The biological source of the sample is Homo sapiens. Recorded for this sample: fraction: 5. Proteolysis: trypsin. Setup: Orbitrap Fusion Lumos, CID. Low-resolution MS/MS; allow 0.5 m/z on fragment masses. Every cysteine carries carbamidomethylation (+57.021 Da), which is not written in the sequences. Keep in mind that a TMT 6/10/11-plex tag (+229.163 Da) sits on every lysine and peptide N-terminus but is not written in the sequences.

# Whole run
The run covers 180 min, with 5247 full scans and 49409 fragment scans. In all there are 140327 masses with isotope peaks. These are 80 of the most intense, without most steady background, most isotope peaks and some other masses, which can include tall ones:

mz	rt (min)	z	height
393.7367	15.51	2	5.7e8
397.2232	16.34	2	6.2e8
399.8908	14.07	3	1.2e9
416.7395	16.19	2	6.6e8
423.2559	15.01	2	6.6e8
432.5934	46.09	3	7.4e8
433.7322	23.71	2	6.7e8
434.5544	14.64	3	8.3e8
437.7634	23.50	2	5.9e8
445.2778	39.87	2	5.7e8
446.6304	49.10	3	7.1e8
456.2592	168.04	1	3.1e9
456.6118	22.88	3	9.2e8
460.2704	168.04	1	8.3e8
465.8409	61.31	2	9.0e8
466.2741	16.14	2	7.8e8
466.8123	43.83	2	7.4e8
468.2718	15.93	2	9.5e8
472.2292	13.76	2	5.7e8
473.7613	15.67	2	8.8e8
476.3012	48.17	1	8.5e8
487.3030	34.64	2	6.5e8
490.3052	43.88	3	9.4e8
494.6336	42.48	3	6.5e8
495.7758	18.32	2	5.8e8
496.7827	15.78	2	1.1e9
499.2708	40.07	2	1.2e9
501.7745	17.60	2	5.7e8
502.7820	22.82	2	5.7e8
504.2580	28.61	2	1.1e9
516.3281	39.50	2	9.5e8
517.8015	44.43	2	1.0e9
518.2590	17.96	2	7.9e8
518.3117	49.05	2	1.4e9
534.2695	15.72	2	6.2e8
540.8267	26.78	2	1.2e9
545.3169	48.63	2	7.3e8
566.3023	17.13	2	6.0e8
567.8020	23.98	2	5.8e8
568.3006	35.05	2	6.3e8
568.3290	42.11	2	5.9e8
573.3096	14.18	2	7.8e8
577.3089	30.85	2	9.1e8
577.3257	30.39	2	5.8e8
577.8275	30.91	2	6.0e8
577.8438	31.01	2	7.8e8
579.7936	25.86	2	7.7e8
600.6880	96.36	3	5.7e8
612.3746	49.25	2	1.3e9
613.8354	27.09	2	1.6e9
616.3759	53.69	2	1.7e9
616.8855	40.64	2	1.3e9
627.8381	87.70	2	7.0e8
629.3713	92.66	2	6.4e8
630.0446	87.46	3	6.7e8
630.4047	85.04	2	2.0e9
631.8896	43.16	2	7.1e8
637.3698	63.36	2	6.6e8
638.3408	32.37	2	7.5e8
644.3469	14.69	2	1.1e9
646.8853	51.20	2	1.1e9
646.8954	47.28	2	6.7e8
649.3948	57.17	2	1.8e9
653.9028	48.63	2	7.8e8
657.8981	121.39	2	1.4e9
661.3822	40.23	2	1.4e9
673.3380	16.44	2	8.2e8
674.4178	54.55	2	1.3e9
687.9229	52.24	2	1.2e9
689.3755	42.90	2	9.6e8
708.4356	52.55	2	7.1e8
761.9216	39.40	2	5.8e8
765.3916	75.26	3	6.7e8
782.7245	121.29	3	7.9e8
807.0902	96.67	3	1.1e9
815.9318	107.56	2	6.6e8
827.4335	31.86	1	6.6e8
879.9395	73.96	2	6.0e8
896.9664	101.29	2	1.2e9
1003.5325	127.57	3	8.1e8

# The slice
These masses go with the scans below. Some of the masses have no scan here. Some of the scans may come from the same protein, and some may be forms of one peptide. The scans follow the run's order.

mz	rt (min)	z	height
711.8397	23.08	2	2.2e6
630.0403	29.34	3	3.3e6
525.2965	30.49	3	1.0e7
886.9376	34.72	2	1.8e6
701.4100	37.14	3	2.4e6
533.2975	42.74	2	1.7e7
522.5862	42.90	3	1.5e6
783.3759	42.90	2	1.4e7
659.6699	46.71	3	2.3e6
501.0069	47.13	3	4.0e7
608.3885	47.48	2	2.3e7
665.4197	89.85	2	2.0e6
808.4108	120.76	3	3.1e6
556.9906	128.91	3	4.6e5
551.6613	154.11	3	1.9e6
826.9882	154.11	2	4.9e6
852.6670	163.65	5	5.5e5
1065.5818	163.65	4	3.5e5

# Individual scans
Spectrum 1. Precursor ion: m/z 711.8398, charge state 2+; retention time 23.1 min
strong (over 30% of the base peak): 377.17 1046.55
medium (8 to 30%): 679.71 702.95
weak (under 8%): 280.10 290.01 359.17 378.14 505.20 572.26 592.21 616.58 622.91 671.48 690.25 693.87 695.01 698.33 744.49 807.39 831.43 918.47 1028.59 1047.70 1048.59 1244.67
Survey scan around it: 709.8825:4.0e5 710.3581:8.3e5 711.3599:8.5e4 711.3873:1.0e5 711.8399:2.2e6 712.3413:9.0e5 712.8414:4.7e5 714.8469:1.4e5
Assignment: VASEQSSQPTC (near certain)
Source protein: Cytochrome b-c1 complex subunit 1, mitochondrial (UQCRC1, P31930)
Labelled peaks:
* 280.10 = y2
* 359.17 = y3-H2O
* 377.17 = y3
* 378.14 = y3 isotope
* 505.20 = y4
* 702.95 = parent-H2O++
* 744.49 = b5
* 831.43 = b6
* 1046.55 = b8
* 1047.70 = b8 isotope
* 1244.67 = b10

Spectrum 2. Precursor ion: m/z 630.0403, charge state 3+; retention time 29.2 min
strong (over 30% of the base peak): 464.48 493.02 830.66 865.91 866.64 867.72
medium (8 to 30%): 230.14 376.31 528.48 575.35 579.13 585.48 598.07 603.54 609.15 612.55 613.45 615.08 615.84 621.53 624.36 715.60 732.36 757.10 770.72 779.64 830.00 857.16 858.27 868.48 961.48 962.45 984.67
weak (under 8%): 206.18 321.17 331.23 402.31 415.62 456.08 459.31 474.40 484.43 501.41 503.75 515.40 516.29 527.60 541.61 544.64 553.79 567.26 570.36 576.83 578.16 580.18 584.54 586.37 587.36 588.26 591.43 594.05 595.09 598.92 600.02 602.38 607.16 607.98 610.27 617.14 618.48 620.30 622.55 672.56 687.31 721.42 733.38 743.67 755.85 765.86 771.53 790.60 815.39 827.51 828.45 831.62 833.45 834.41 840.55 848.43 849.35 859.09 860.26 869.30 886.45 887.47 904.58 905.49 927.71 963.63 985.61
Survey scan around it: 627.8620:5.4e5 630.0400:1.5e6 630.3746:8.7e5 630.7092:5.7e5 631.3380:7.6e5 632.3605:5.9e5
Assignment: TQGSETAGPPKK (near certain)
Source protein: Surfeit locus protein 6 (SURF6, O75683)
Labelled peaks:
* 230.14 = b2++
* 331.23 = b1
* 376.31 = y1
* 459.31 = b2
* 464.48 = y4++
* 493.02 = y5++
* 516.29 = b3
* 528.48 = y6++
* 575.35 = a4
* 579.13 = y7++
* 624.36 = parent-H2O+++
* 715.60 = y10++
* 732.36 = b5
* 733.38 = b5 isotope
* 757.10 = b11++
* 779.64 = y11++
* 830.66 = y3
* 831.62 = y3 isotope
* 833.45 = b6
* 834.41 = b6 isotope
* 927.71 = y4
* 961.48 = b8
* 962.45 = b8 isotope
* 984.67 = y5
* 985.61 = y5 isotope

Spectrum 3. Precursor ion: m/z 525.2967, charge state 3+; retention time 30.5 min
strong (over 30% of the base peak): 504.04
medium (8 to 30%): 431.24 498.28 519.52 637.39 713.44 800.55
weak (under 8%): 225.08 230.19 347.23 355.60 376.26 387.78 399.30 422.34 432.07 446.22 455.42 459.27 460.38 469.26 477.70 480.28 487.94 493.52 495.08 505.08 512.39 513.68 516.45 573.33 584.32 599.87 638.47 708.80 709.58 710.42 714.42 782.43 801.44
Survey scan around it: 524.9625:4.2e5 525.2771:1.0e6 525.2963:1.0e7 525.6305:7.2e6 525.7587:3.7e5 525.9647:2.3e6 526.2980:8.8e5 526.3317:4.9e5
Assignment: ALVAESHNM[Oxidation]K (near certain)
Source protein: RNA polymerase-associated protein RTF1 homolog (RTF1, Q92541)
Labelled peaks:
* 376.26 = y1
* 422.34 = y5-H2O++
* 431.24 = y5++
* 460.38 = b7-H2O++
* 469.26 = b7++
* 519.52 = parent-H2O+++
* 599.87 = b9++
* 637.39 = y3
* 638.47 = y3 isotope
* 713.44 = b5
* 714.42 = b5 isotope
* 800.55 = b6
* 801.44 = b6 isotope

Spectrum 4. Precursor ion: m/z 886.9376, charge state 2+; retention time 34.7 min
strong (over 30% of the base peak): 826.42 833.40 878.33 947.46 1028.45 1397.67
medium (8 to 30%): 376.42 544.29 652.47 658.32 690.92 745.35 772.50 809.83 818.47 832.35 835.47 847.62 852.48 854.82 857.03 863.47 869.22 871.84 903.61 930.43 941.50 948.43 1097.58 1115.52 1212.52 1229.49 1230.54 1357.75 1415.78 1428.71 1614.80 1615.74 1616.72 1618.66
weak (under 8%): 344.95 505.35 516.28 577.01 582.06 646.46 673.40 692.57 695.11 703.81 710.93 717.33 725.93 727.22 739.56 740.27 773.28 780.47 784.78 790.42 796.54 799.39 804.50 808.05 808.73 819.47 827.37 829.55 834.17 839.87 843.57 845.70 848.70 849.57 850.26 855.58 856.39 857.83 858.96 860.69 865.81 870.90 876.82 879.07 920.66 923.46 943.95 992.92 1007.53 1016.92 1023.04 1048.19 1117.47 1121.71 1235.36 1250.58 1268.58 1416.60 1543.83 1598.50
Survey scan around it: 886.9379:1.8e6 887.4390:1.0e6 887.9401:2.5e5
Assignment: DAQNSSDSSFEK (near certain)
Source protein: ATPase family AAA domain-containing protein 2 (ATAD2, Q6PL18)
Labelled peaks:
* 376.42 = y1
* 505.35 = y2
* 516.28 = a3
* 544.29 = b3
* 652.47 = y3
* 658.32 = b4
* 717.33 = a5
* 745.35 = b5
* 826.42 = y5
* 827.37 = y5 isotope
* 832.35 = b6
* 878.33 = parent-H2O++
* 923.46 = y6-H2O
* 930.43 = b7-NH3
* 941.50 = y6
* 947.46 = b7
* 948.43 = b7 isotope
* 1028.45 = y7
* 1097.58 = y8-H2O
* 1115.52 = y8
* 1212.52 = y9-NH3
* 1229.49 = y9
* 1230.54 = y9 isotope
* 1250.58 = b10-H2O
* 1268.58 = b10
* 1357.75 = y10
* 1397.67 = b11
* 1428.71 = y11

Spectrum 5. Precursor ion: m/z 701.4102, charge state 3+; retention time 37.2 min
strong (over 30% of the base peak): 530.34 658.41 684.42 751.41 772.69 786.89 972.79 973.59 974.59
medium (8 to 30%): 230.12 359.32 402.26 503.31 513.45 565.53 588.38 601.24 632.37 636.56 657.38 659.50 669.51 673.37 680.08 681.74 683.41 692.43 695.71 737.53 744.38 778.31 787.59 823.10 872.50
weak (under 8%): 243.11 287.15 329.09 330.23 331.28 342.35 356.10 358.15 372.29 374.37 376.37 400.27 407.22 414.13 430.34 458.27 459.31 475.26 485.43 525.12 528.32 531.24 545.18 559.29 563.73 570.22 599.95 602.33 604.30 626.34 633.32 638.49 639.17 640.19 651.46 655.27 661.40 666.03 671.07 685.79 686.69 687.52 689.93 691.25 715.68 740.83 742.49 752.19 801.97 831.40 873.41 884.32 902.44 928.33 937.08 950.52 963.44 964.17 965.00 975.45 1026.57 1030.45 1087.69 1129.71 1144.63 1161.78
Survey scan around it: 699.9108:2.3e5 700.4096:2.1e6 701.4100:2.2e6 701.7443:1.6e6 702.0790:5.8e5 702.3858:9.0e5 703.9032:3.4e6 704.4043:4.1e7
Assignment: EVTNASAAGNKAPGK (near certain)
Source protein: DNA polymerase delta subunit 3 (POLD3, Q15054)
Labelled peaks:
* 331.28 = a1
* 359.32 = b1 or y1-NH3
* 376.37 = y1
* 430.34 = a2
* 458.27 = b2
* 513.45 = y3-NH3
* 530.34 = y3
* 559.29 = b3
* 565.53 = y7++
* 601.24 = y4 or y8++
* 636.56 = y9++
* 673.37 = b4
* 680.08 = y10++
* 695.71 = parent-H2O+++
* 744.38 = b5
* 751.41 = b11++
* 772.69 = y12++
* 786.89 = b12++
* 823.10 = y13++
* 831.40 = b6
* 872.50 = y14++
* 902.44 = b7
* 1030.45 = b9
* 1129.71 = y7
* 1144.63 = b10

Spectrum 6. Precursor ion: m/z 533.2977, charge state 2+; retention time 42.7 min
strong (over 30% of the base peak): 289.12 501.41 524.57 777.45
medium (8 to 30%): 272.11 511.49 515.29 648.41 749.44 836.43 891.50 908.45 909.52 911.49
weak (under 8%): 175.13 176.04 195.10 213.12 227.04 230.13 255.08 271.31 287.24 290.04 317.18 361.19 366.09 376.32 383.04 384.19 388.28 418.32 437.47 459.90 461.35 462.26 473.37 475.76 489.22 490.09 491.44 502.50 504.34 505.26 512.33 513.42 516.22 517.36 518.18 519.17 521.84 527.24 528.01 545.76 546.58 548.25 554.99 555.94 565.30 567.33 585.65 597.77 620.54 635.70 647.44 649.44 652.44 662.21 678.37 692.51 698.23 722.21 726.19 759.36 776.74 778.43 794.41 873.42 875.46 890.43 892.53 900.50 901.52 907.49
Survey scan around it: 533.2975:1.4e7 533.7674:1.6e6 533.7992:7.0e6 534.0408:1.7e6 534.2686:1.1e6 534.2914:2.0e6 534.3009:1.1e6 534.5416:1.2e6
Assignment: SALFENR (near certain)
Source protein: Protein KTI12 homolog (KTI12, Q96EK9)
Labelled peaks:
* 175.13 = y1
* 272.11 = y2-NH3
* 289.12 = y2
* 317.18 = b1
* 388.28 = b2
* 501.41 = b3
* 502.50 = b3 isotope
* 524.57 = parent-H2O++
* 565.30 = y4
* 648.41 = b4
* 649.44 = b4 isotope
* 678.37 = y5
* 749.44 = y6
* 777.45 = b5
* 778.43 = b5 isotope
* 891.50 = b6
* 892.53 = b6 isotope

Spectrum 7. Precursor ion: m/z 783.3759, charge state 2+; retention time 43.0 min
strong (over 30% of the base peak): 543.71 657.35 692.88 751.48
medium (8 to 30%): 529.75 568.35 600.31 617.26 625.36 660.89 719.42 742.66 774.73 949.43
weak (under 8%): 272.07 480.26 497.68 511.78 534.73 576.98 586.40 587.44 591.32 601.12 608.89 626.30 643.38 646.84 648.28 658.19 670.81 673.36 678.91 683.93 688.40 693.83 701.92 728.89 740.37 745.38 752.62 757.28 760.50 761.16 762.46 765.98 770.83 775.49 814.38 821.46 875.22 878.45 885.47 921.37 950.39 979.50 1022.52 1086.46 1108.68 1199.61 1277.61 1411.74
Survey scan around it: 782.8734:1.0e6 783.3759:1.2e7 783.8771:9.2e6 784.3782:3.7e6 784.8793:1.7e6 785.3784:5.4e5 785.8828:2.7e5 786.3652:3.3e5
Assignment: EVESM[Oxidation]GAHLNAY (near certain)
Source protein: Cytochrome b-c1 complex subunit 1, mitochondrial (UQCRC1, P31930)
Labelled peaks:
* 480.26 = y4
* 543.71 = b8++
* 600.31 = y5-NH3 or b9++
* 617.26 = y5
* 657.35 = b10++
* 692.88 = b11++
* 745.38 = y7
* 821.46 = b5
* 921.37 = a7
* 949.43 = b7
* 950.39 = b7 isotope
* 979.50 = y9
* 1086.46 = b8
* 1199.61 = b9

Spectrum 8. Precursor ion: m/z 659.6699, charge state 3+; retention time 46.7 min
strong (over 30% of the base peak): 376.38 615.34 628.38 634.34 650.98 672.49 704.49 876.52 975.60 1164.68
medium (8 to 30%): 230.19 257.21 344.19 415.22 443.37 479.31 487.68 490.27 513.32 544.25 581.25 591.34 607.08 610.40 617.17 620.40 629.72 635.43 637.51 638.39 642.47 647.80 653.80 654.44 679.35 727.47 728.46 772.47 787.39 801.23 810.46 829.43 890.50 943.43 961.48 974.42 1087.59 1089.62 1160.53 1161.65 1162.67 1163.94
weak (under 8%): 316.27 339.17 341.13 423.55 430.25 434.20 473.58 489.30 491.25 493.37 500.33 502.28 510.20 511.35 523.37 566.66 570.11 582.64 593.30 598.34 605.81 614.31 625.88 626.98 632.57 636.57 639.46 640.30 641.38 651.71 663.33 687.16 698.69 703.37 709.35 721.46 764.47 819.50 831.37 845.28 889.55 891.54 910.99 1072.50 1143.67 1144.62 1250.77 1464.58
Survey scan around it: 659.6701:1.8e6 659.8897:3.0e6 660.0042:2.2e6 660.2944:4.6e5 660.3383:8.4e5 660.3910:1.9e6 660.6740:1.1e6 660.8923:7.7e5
Assignment: DSSDPNELYVN[Deamidated]HK (near certain)
Source protein: DNA-directed RNA polymerases I and III subunit RPAC1 (POLR1C, O15160)
Labelled peaks:
* 257.21 = y2++
* 376.38 = y1
* 487.68 = b7++
* 513.32 = y2
* 544.25 = b8++
* 610.40 = y3-H2O
* 625.88 = b9++
* 628.38 = y3
* 634.34 = b4
* 635.43 = b4 isotope
* 653.80 = parent-H2O+++
* 672.49 = y9++
* 703.37 = a5
* 727.47 = y4
* 728.46 = y4 isotope
* 845.28 = b6
* 890.50 = y5
* 891.54 = y5 isotope
* 974.42 = b7
* 1087.59 = b8
* 1464.58 = b11

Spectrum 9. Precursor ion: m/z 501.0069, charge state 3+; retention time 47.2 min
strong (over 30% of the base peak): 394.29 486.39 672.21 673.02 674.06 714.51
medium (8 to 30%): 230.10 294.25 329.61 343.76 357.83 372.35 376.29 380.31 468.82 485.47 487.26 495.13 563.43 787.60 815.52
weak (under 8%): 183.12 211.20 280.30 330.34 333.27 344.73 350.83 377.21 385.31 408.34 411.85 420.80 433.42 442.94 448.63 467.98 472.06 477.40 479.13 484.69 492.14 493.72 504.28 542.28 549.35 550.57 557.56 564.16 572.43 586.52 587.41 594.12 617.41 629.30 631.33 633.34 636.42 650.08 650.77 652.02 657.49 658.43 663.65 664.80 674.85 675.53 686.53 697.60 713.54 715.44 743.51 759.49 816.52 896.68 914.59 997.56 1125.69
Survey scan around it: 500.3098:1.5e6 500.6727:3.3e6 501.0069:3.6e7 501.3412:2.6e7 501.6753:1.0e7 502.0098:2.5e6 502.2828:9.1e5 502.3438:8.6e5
Assignment: KVTPLQK (near certain)
Source protein: FAST kinase domain-containing protein 4 (TBRG4, Q969Z0)
Labelled peaks:
* 294.25 = b1++
* 343.76 = b2++
* 357.83 = y4++
* 376.29 = y1
* 377.21 = y1 isotope
* 394.29 = b3++
* 408.34 = y5++
* 486.39 = y2-H2O
* 487.26 = y2-H2O isotope
* 495.13 = parent-H2O+++
* 504.28 = y2
* 563.43 = b6++
* 587.41 = b1
* 617.41 = y3
* 686.53 = b2
* 714.51 = y4
* 715.44 = y4 isotope
* 787.60 = b3
* 815.52 = y5
* 816.52 = y5 isotope
* 914.59 = y6

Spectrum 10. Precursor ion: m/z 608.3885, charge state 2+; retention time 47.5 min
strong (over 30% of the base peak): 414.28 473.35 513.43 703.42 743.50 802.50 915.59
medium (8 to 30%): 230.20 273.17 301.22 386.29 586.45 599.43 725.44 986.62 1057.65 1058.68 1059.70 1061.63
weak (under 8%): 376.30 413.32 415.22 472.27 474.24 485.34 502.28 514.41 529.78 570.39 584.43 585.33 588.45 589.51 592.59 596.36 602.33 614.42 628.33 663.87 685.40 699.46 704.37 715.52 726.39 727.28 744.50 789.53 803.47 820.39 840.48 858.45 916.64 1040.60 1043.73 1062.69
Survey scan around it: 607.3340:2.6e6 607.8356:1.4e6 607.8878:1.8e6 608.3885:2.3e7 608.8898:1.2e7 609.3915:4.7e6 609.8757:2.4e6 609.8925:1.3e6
Assignment: AIVTEPK (near certain)
Source protein: Isoform 2 of Kinesin-like protein KIF23 (KIF23, Q02241-2) (or a close relative)
Labelled peaks:
* 273.17 = a1
* 301.22 = b1
* 376.30 = y1
* 386.29 = a2
* 414.28 = b2
* 415.22 = b2 isotope
* 473.35 = y2
* 474.24 = y2 isotope
* 485.34 = a3
* 513.43 = b3
* 514.41 = b3 isotope
* 584.43 = y3-H2O
* 586.45 = a4
* 596.36 = b4-H2O
* 599.43 = parent-H2O++
* 602.33 = y3
* 614.42 = b4
* 703.42 = y4
* 704.37 = y4 isotope
* 715.52 = a5
* 725.44 = b5-H2O
* 726.39 = b5-H2O isotope
* 743.50 = b5
* 744.50 = b5 isotope
* 802.50 = y5
* 803.47 = y5 isotope
* 840.48 = b6
* 915.59 = y6
* 916.64 = y6 isotope

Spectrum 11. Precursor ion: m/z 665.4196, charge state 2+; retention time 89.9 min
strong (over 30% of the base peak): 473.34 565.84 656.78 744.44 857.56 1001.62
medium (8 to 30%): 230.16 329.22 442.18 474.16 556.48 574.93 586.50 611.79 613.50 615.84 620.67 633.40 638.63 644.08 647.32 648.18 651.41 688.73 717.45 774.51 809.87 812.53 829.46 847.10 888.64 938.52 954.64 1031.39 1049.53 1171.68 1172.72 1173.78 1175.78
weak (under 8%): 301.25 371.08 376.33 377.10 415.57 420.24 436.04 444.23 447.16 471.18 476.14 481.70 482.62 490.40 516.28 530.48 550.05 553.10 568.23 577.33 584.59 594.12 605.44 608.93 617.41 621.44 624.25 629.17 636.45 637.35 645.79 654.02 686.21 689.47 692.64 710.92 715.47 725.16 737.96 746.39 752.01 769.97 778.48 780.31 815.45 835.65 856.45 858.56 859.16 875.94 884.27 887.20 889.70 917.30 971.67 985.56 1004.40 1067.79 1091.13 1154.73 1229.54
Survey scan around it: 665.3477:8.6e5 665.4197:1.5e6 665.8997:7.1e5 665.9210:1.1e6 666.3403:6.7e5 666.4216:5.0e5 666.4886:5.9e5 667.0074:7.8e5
Assignment: VLNGMLPK (near certain)
Source protein: Cytochrome b5 reductase 4 (CYB5R4, Q7L1T6)
Labelled peaks:
* 301.25 = a1
* 329.22 = b1
* 376.33 = y1
* 473.34 = y2
* 474.16 = y2 isotope
* 556.48 = b3
* 586.50 = y3
* 613.50 = b4
* 656.78 = parent-H2O++
* 717.45 = y4
* 744.44 = b5
* 774.51 = y5
* 857.56 = b6
* 858.56 = b6 isotope
* 888.64 = y6
* 889.70 = y6 isotope
* 954.64 = b7
* 1001.62 = y7

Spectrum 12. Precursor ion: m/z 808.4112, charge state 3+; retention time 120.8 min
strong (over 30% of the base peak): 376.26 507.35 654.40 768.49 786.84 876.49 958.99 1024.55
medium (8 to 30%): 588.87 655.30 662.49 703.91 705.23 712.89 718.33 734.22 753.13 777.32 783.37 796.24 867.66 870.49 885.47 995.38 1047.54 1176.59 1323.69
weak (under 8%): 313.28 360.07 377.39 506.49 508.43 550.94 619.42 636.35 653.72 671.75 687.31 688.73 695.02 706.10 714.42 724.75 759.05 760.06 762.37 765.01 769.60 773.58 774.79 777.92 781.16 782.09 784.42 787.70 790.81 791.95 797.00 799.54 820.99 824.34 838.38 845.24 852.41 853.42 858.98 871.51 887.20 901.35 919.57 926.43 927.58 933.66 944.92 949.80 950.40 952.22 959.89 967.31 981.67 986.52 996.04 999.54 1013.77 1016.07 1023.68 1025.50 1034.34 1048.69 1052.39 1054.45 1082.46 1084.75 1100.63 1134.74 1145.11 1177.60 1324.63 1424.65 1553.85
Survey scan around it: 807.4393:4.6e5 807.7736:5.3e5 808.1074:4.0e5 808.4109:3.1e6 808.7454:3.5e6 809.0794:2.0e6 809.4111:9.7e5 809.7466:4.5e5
Assignment: LEFVSNQEFTESEFMK (near certain)
Source protein: RNA polymerase-associated protein RTF1 homolog (RTF1, Q92541)
Labelled peaks:
* 376.26 = y1
* 377.39 = y1 isotope
* 507.35 = y2
* 508.43 = y2 isotope
* 588.87 = b8++
* 619.42 = b3
* 636.35 = y3-H2O
* 654.40 = y3
* 655.30 = y3 isotope
* 662.49 = b9++
* 703.91 = b10-H2O++
* 712.89 = b10++
* 718.33 = b4
* 753.13 = y10++
* 768.49 = b11-H2O++
* 777.32 = b11++
* 783.37 = y4
* 784.42 = y4 isotope
* 820.99 = b12++
* 852.41 = y5-H2O
* 870.49 = y5
* 871.51 = y5 isotope
* 876.49 = b13-H2O++
* 885.47 = b13++
* 919.57 = b6
* 958.99 = b14++
* 999.54 = y6
* 1024.55 = b15++
* 1047.54 = b7
* 1048.69 = b7 isotope
* 1100.63 = y7
* 1176.59 = b8
* 1177.60 = b8 isotope
* 1323.69 = b9
* 1324.63 = b9 isotope
* 1424.65 = b10
* 1553.85 = b11

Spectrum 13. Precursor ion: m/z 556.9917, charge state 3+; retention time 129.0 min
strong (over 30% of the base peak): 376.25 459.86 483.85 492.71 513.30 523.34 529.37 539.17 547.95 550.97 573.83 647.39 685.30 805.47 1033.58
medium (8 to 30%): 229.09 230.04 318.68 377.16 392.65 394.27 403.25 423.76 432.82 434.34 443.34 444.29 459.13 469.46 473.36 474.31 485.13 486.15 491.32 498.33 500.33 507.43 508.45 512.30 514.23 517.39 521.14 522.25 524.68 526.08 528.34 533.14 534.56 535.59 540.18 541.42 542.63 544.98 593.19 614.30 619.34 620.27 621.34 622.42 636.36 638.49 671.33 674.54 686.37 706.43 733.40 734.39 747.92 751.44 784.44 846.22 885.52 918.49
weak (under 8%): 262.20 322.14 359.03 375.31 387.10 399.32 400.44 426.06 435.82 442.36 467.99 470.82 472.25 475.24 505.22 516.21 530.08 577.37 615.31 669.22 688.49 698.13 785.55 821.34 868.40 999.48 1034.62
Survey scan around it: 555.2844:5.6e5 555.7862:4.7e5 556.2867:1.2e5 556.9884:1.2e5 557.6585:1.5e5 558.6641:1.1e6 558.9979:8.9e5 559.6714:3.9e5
Assignment: EIFSVLDLM[Oxidation]K (near certain)
Source protein: T-complex protein 11-like protein 1 (TCP11L1, Q9NUJ3)
Labelled peaks:
* 262.20 = y2++
* 376.25 = y1
* 377.16 = y1 isotope
* 403.25 = b5++
* 432.82 = y5++
* 459.86 = b6++
* 472.25 = b2
* 505.22 = y2-H2O
* 508.45 = b7-H2O++
* 523.34 = y2
* 526.08 = y7++
* 550.97 = parent-H2O+++
* 573.83 = b8++
* 619.34 = b3
* 636.36 = y3
* 647.39 = b9++
* 688.49 = b4-H2O
* 706.43 = b4
* 733.40 = y4-H2O
* 751.44 = y4
* 805.47 = b5
* 918.49 = b6
* 1033.58 = b7
* 1034.62 = b7 isotope

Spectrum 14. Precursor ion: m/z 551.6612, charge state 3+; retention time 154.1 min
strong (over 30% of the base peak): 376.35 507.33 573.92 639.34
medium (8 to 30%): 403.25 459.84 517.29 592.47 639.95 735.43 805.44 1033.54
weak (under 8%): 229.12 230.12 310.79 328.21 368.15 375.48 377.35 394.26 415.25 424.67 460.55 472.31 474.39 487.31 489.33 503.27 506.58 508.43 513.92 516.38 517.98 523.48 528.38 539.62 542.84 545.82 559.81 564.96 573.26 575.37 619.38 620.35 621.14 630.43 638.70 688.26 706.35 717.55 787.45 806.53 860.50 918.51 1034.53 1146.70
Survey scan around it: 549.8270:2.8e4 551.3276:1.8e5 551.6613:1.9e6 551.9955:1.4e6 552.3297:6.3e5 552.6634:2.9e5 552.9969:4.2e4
Relative to scan 13, the neutral mass is about 15.99 Da lighter. Shared peaks include that scan's b4, b5, b5++, b6, b6++, b7, b8++ and y1. Moved by the same mass, divided by the ion's charge: scan 13's b9++ to 639.34, y2 to 507.33, y4 to 735.43, y5++ to 424.67, y7++ to 517.98.
Assignment: EIFSVLDLMK (near certain)
Source protein: T-complex protein 11-like protein 1 (TCP11L1, Q9NUJ3)
Labelled peaks:
* 310.79 = y3++
* 376.35 = y1
* 377.35 = y1 isotope
* 394.26 = b5-H2O++
* 403.25 = b5++
* 424.67 = y5++
* 459.84 = b6++
* 472.31 = b2
* 507.33 = y2
* 517.29 = b7++
* 517.98 = y7++
* 573.92 = b8++
* 619.38 = b3
* 630.43 = b9-H2O++
* 639.34 = b9++
* 688.26 = b4-H2O
* 706.35 = b4
* 735.43 = y4
* 805.44 = b5
* 806.53 = b5 isotope
* 918.51 = b6
* 1033.54 = b7

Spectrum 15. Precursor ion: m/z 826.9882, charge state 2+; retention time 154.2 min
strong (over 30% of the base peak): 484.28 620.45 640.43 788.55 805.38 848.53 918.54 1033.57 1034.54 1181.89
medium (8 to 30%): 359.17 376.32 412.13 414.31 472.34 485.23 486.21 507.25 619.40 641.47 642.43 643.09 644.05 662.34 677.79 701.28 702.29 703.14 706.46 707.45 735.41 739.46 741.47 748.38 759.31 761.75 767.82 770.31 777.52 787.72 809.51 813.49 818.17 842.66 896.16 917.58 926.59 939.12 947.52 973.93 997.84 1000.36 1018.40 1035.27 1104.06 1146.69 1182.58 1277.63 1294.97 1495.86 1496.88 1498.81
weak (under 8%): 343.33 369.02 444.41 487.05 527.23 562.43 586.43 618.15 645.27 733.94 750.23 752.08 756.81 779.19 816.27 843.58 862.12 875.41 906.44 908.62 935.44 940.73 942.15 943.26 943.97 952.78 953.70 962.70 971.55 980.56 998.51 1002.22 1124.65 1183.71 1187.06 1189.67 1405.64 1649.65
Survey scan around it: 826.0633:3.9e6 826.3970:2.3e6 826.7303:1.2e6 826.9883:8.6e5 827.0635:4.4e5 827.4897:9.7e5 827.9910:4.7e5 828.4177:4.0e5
The same neutral mass as scan 14, in a different charge state and at about the same time. Shared peaks include that scan's b3, b4, b5, b6, b7, y1, y2 and y4.
Assignment: EIFSVLDLMK (near certain)
Source protein: T-complex protein 11-like protein 1 (TCP11L1, Q9NUJ3)
Labelled peaks:
* 359.17 = b1
* 376.32 = y1
* 444.41 = a2
* 472.34 = b2
* 507.25 = y2
* 619.40 = b3
* 620.45 = y3
* 706.46 = b4
* 735.41 = y4
* 805.38 = b5
* 818.17 = parent-H2O++
* 848.53 = y5
* 918.54 = b6
* 947.52 = y6
* 1033.57 = b7
* 1146.69 = b8
* 1181.89 = y8
* 1277.63 = b9
* 1294.97 = y9

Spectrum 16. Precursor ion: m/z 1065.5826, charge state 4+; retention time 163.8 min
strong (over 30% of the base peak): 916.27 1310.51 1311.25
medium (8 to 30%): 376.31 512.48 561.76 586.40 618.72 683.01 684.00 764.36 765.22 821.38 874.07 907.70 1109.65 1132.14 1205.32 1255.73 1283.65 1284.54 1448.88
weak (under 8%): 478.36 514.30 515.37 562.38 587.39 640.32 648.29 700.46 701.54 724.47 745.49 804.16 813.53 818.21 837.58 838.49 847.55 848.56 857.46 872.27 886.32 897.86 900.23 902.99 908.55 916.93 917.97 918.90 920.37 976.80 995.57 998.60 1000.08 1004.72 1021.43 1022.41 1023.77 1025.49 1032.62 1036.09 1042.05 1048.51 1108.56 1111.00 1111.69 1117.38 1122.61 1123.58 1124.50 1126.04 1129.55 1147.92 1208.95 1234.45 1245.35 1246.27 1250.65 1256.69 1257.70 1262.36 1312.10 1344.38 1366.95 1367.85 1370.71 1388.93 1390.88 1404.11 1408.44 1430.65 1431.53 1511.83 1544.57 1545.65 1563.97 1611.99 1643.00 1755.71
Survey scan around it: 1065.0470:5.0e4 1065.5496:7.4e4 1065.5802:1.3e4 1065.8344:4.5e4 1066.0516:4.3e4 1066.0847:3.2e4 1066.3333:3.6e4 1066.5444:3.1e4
Assignment: GVQPLLDAVLEYLPNPSEVQNYAILNKEDDSK (very likely)
Source protein: Elongation factor G, mitochondrial (GFM1, Q96RP9)
Labelled peaks:
* 376.31 = y1
* 512.48 = b8++
* 514.30 = b3
* 561.76 = b9++
* 618.72 = b10++
* 683.01 = b11++
* 724.47 = b5
* 764.36 = b12++
* 837.58 = b6
* 874.07 = y19+++
* 1023.77 = b8
* 1122.61 = b9
* 1123.58 = b9 isotope
* 1310.51 = y19++
* 1366.95 = y20++

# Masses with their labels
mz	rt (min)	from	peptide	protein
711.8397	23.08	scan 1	VASEQSSQPTC	UQCRC1
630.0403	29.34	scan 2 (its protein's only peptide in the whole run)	TQGSETAGPPKK	SURF6 (rests on one peptide)
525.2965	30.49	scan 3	ALVAESHNM[Oxidation]K	RTF1
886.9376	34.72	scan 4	DAQNSSDSSFEK	ATAD2
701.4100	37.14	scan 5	EVTNASAAGNKAPGK	POLD3
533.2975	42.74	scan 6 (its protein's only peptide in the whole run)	SALFENR	KTI12 (rests on one peptide)
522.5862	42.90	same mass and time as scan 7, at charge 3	EVESM[Oxidation]GAHLNAY	UQCRC1
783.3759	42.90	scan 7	EVESM[Oxidation]GAHLNAY	UQCRC1
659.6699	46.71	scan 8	DSSDPNELYVN[Deamidated]HK	POLR1C
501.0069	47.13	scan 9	KVTPLQK	TBRG4
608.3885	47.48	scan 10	AIVTEPK	KIF23 (or a close relative)
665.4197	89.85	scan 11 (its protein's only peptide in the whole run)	VLNGMLPK	CYB5R4 (rests on one peptide)
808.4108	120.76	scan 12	LEFVSNQEFTESEFMK	RTF1
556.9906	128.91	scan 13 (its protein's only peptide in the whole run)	EIFSVLDLM[Oxidation]K	TCP11L1 (rests on one peptide)
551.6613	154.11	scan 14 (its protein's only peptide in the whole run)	EIFSVLDLMK	TCP11L1 (rests on one peptide)
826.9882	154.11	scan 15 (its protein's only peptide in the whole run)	EIFSVLDLMK	TCP11L1 (rests on one peptide)
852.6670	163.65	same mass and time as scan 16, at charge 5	GVQPLLDAVLEYLPNPSEVQNYAILNKEDDSK	GFM1
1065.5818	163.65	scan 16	GVQPLLDAVLEYLPNPSEVQNYAILNKEDDSK	GFM1

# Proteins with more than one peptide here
- Scans 1 and 7: 2 peptides of Cytochrome b-c1 complex subunit 1, mitochondrial (UQCRC1, P31930). These scans cover residues 59-69 and 112-123 of its 480 residues.
- Scans 3 and 12: 2 peptides of RNA polymerase-associated protein RTF1 homolog (RTF1, Q92541). These scans cover residues 439-454 and 578-587 of its 710 residues.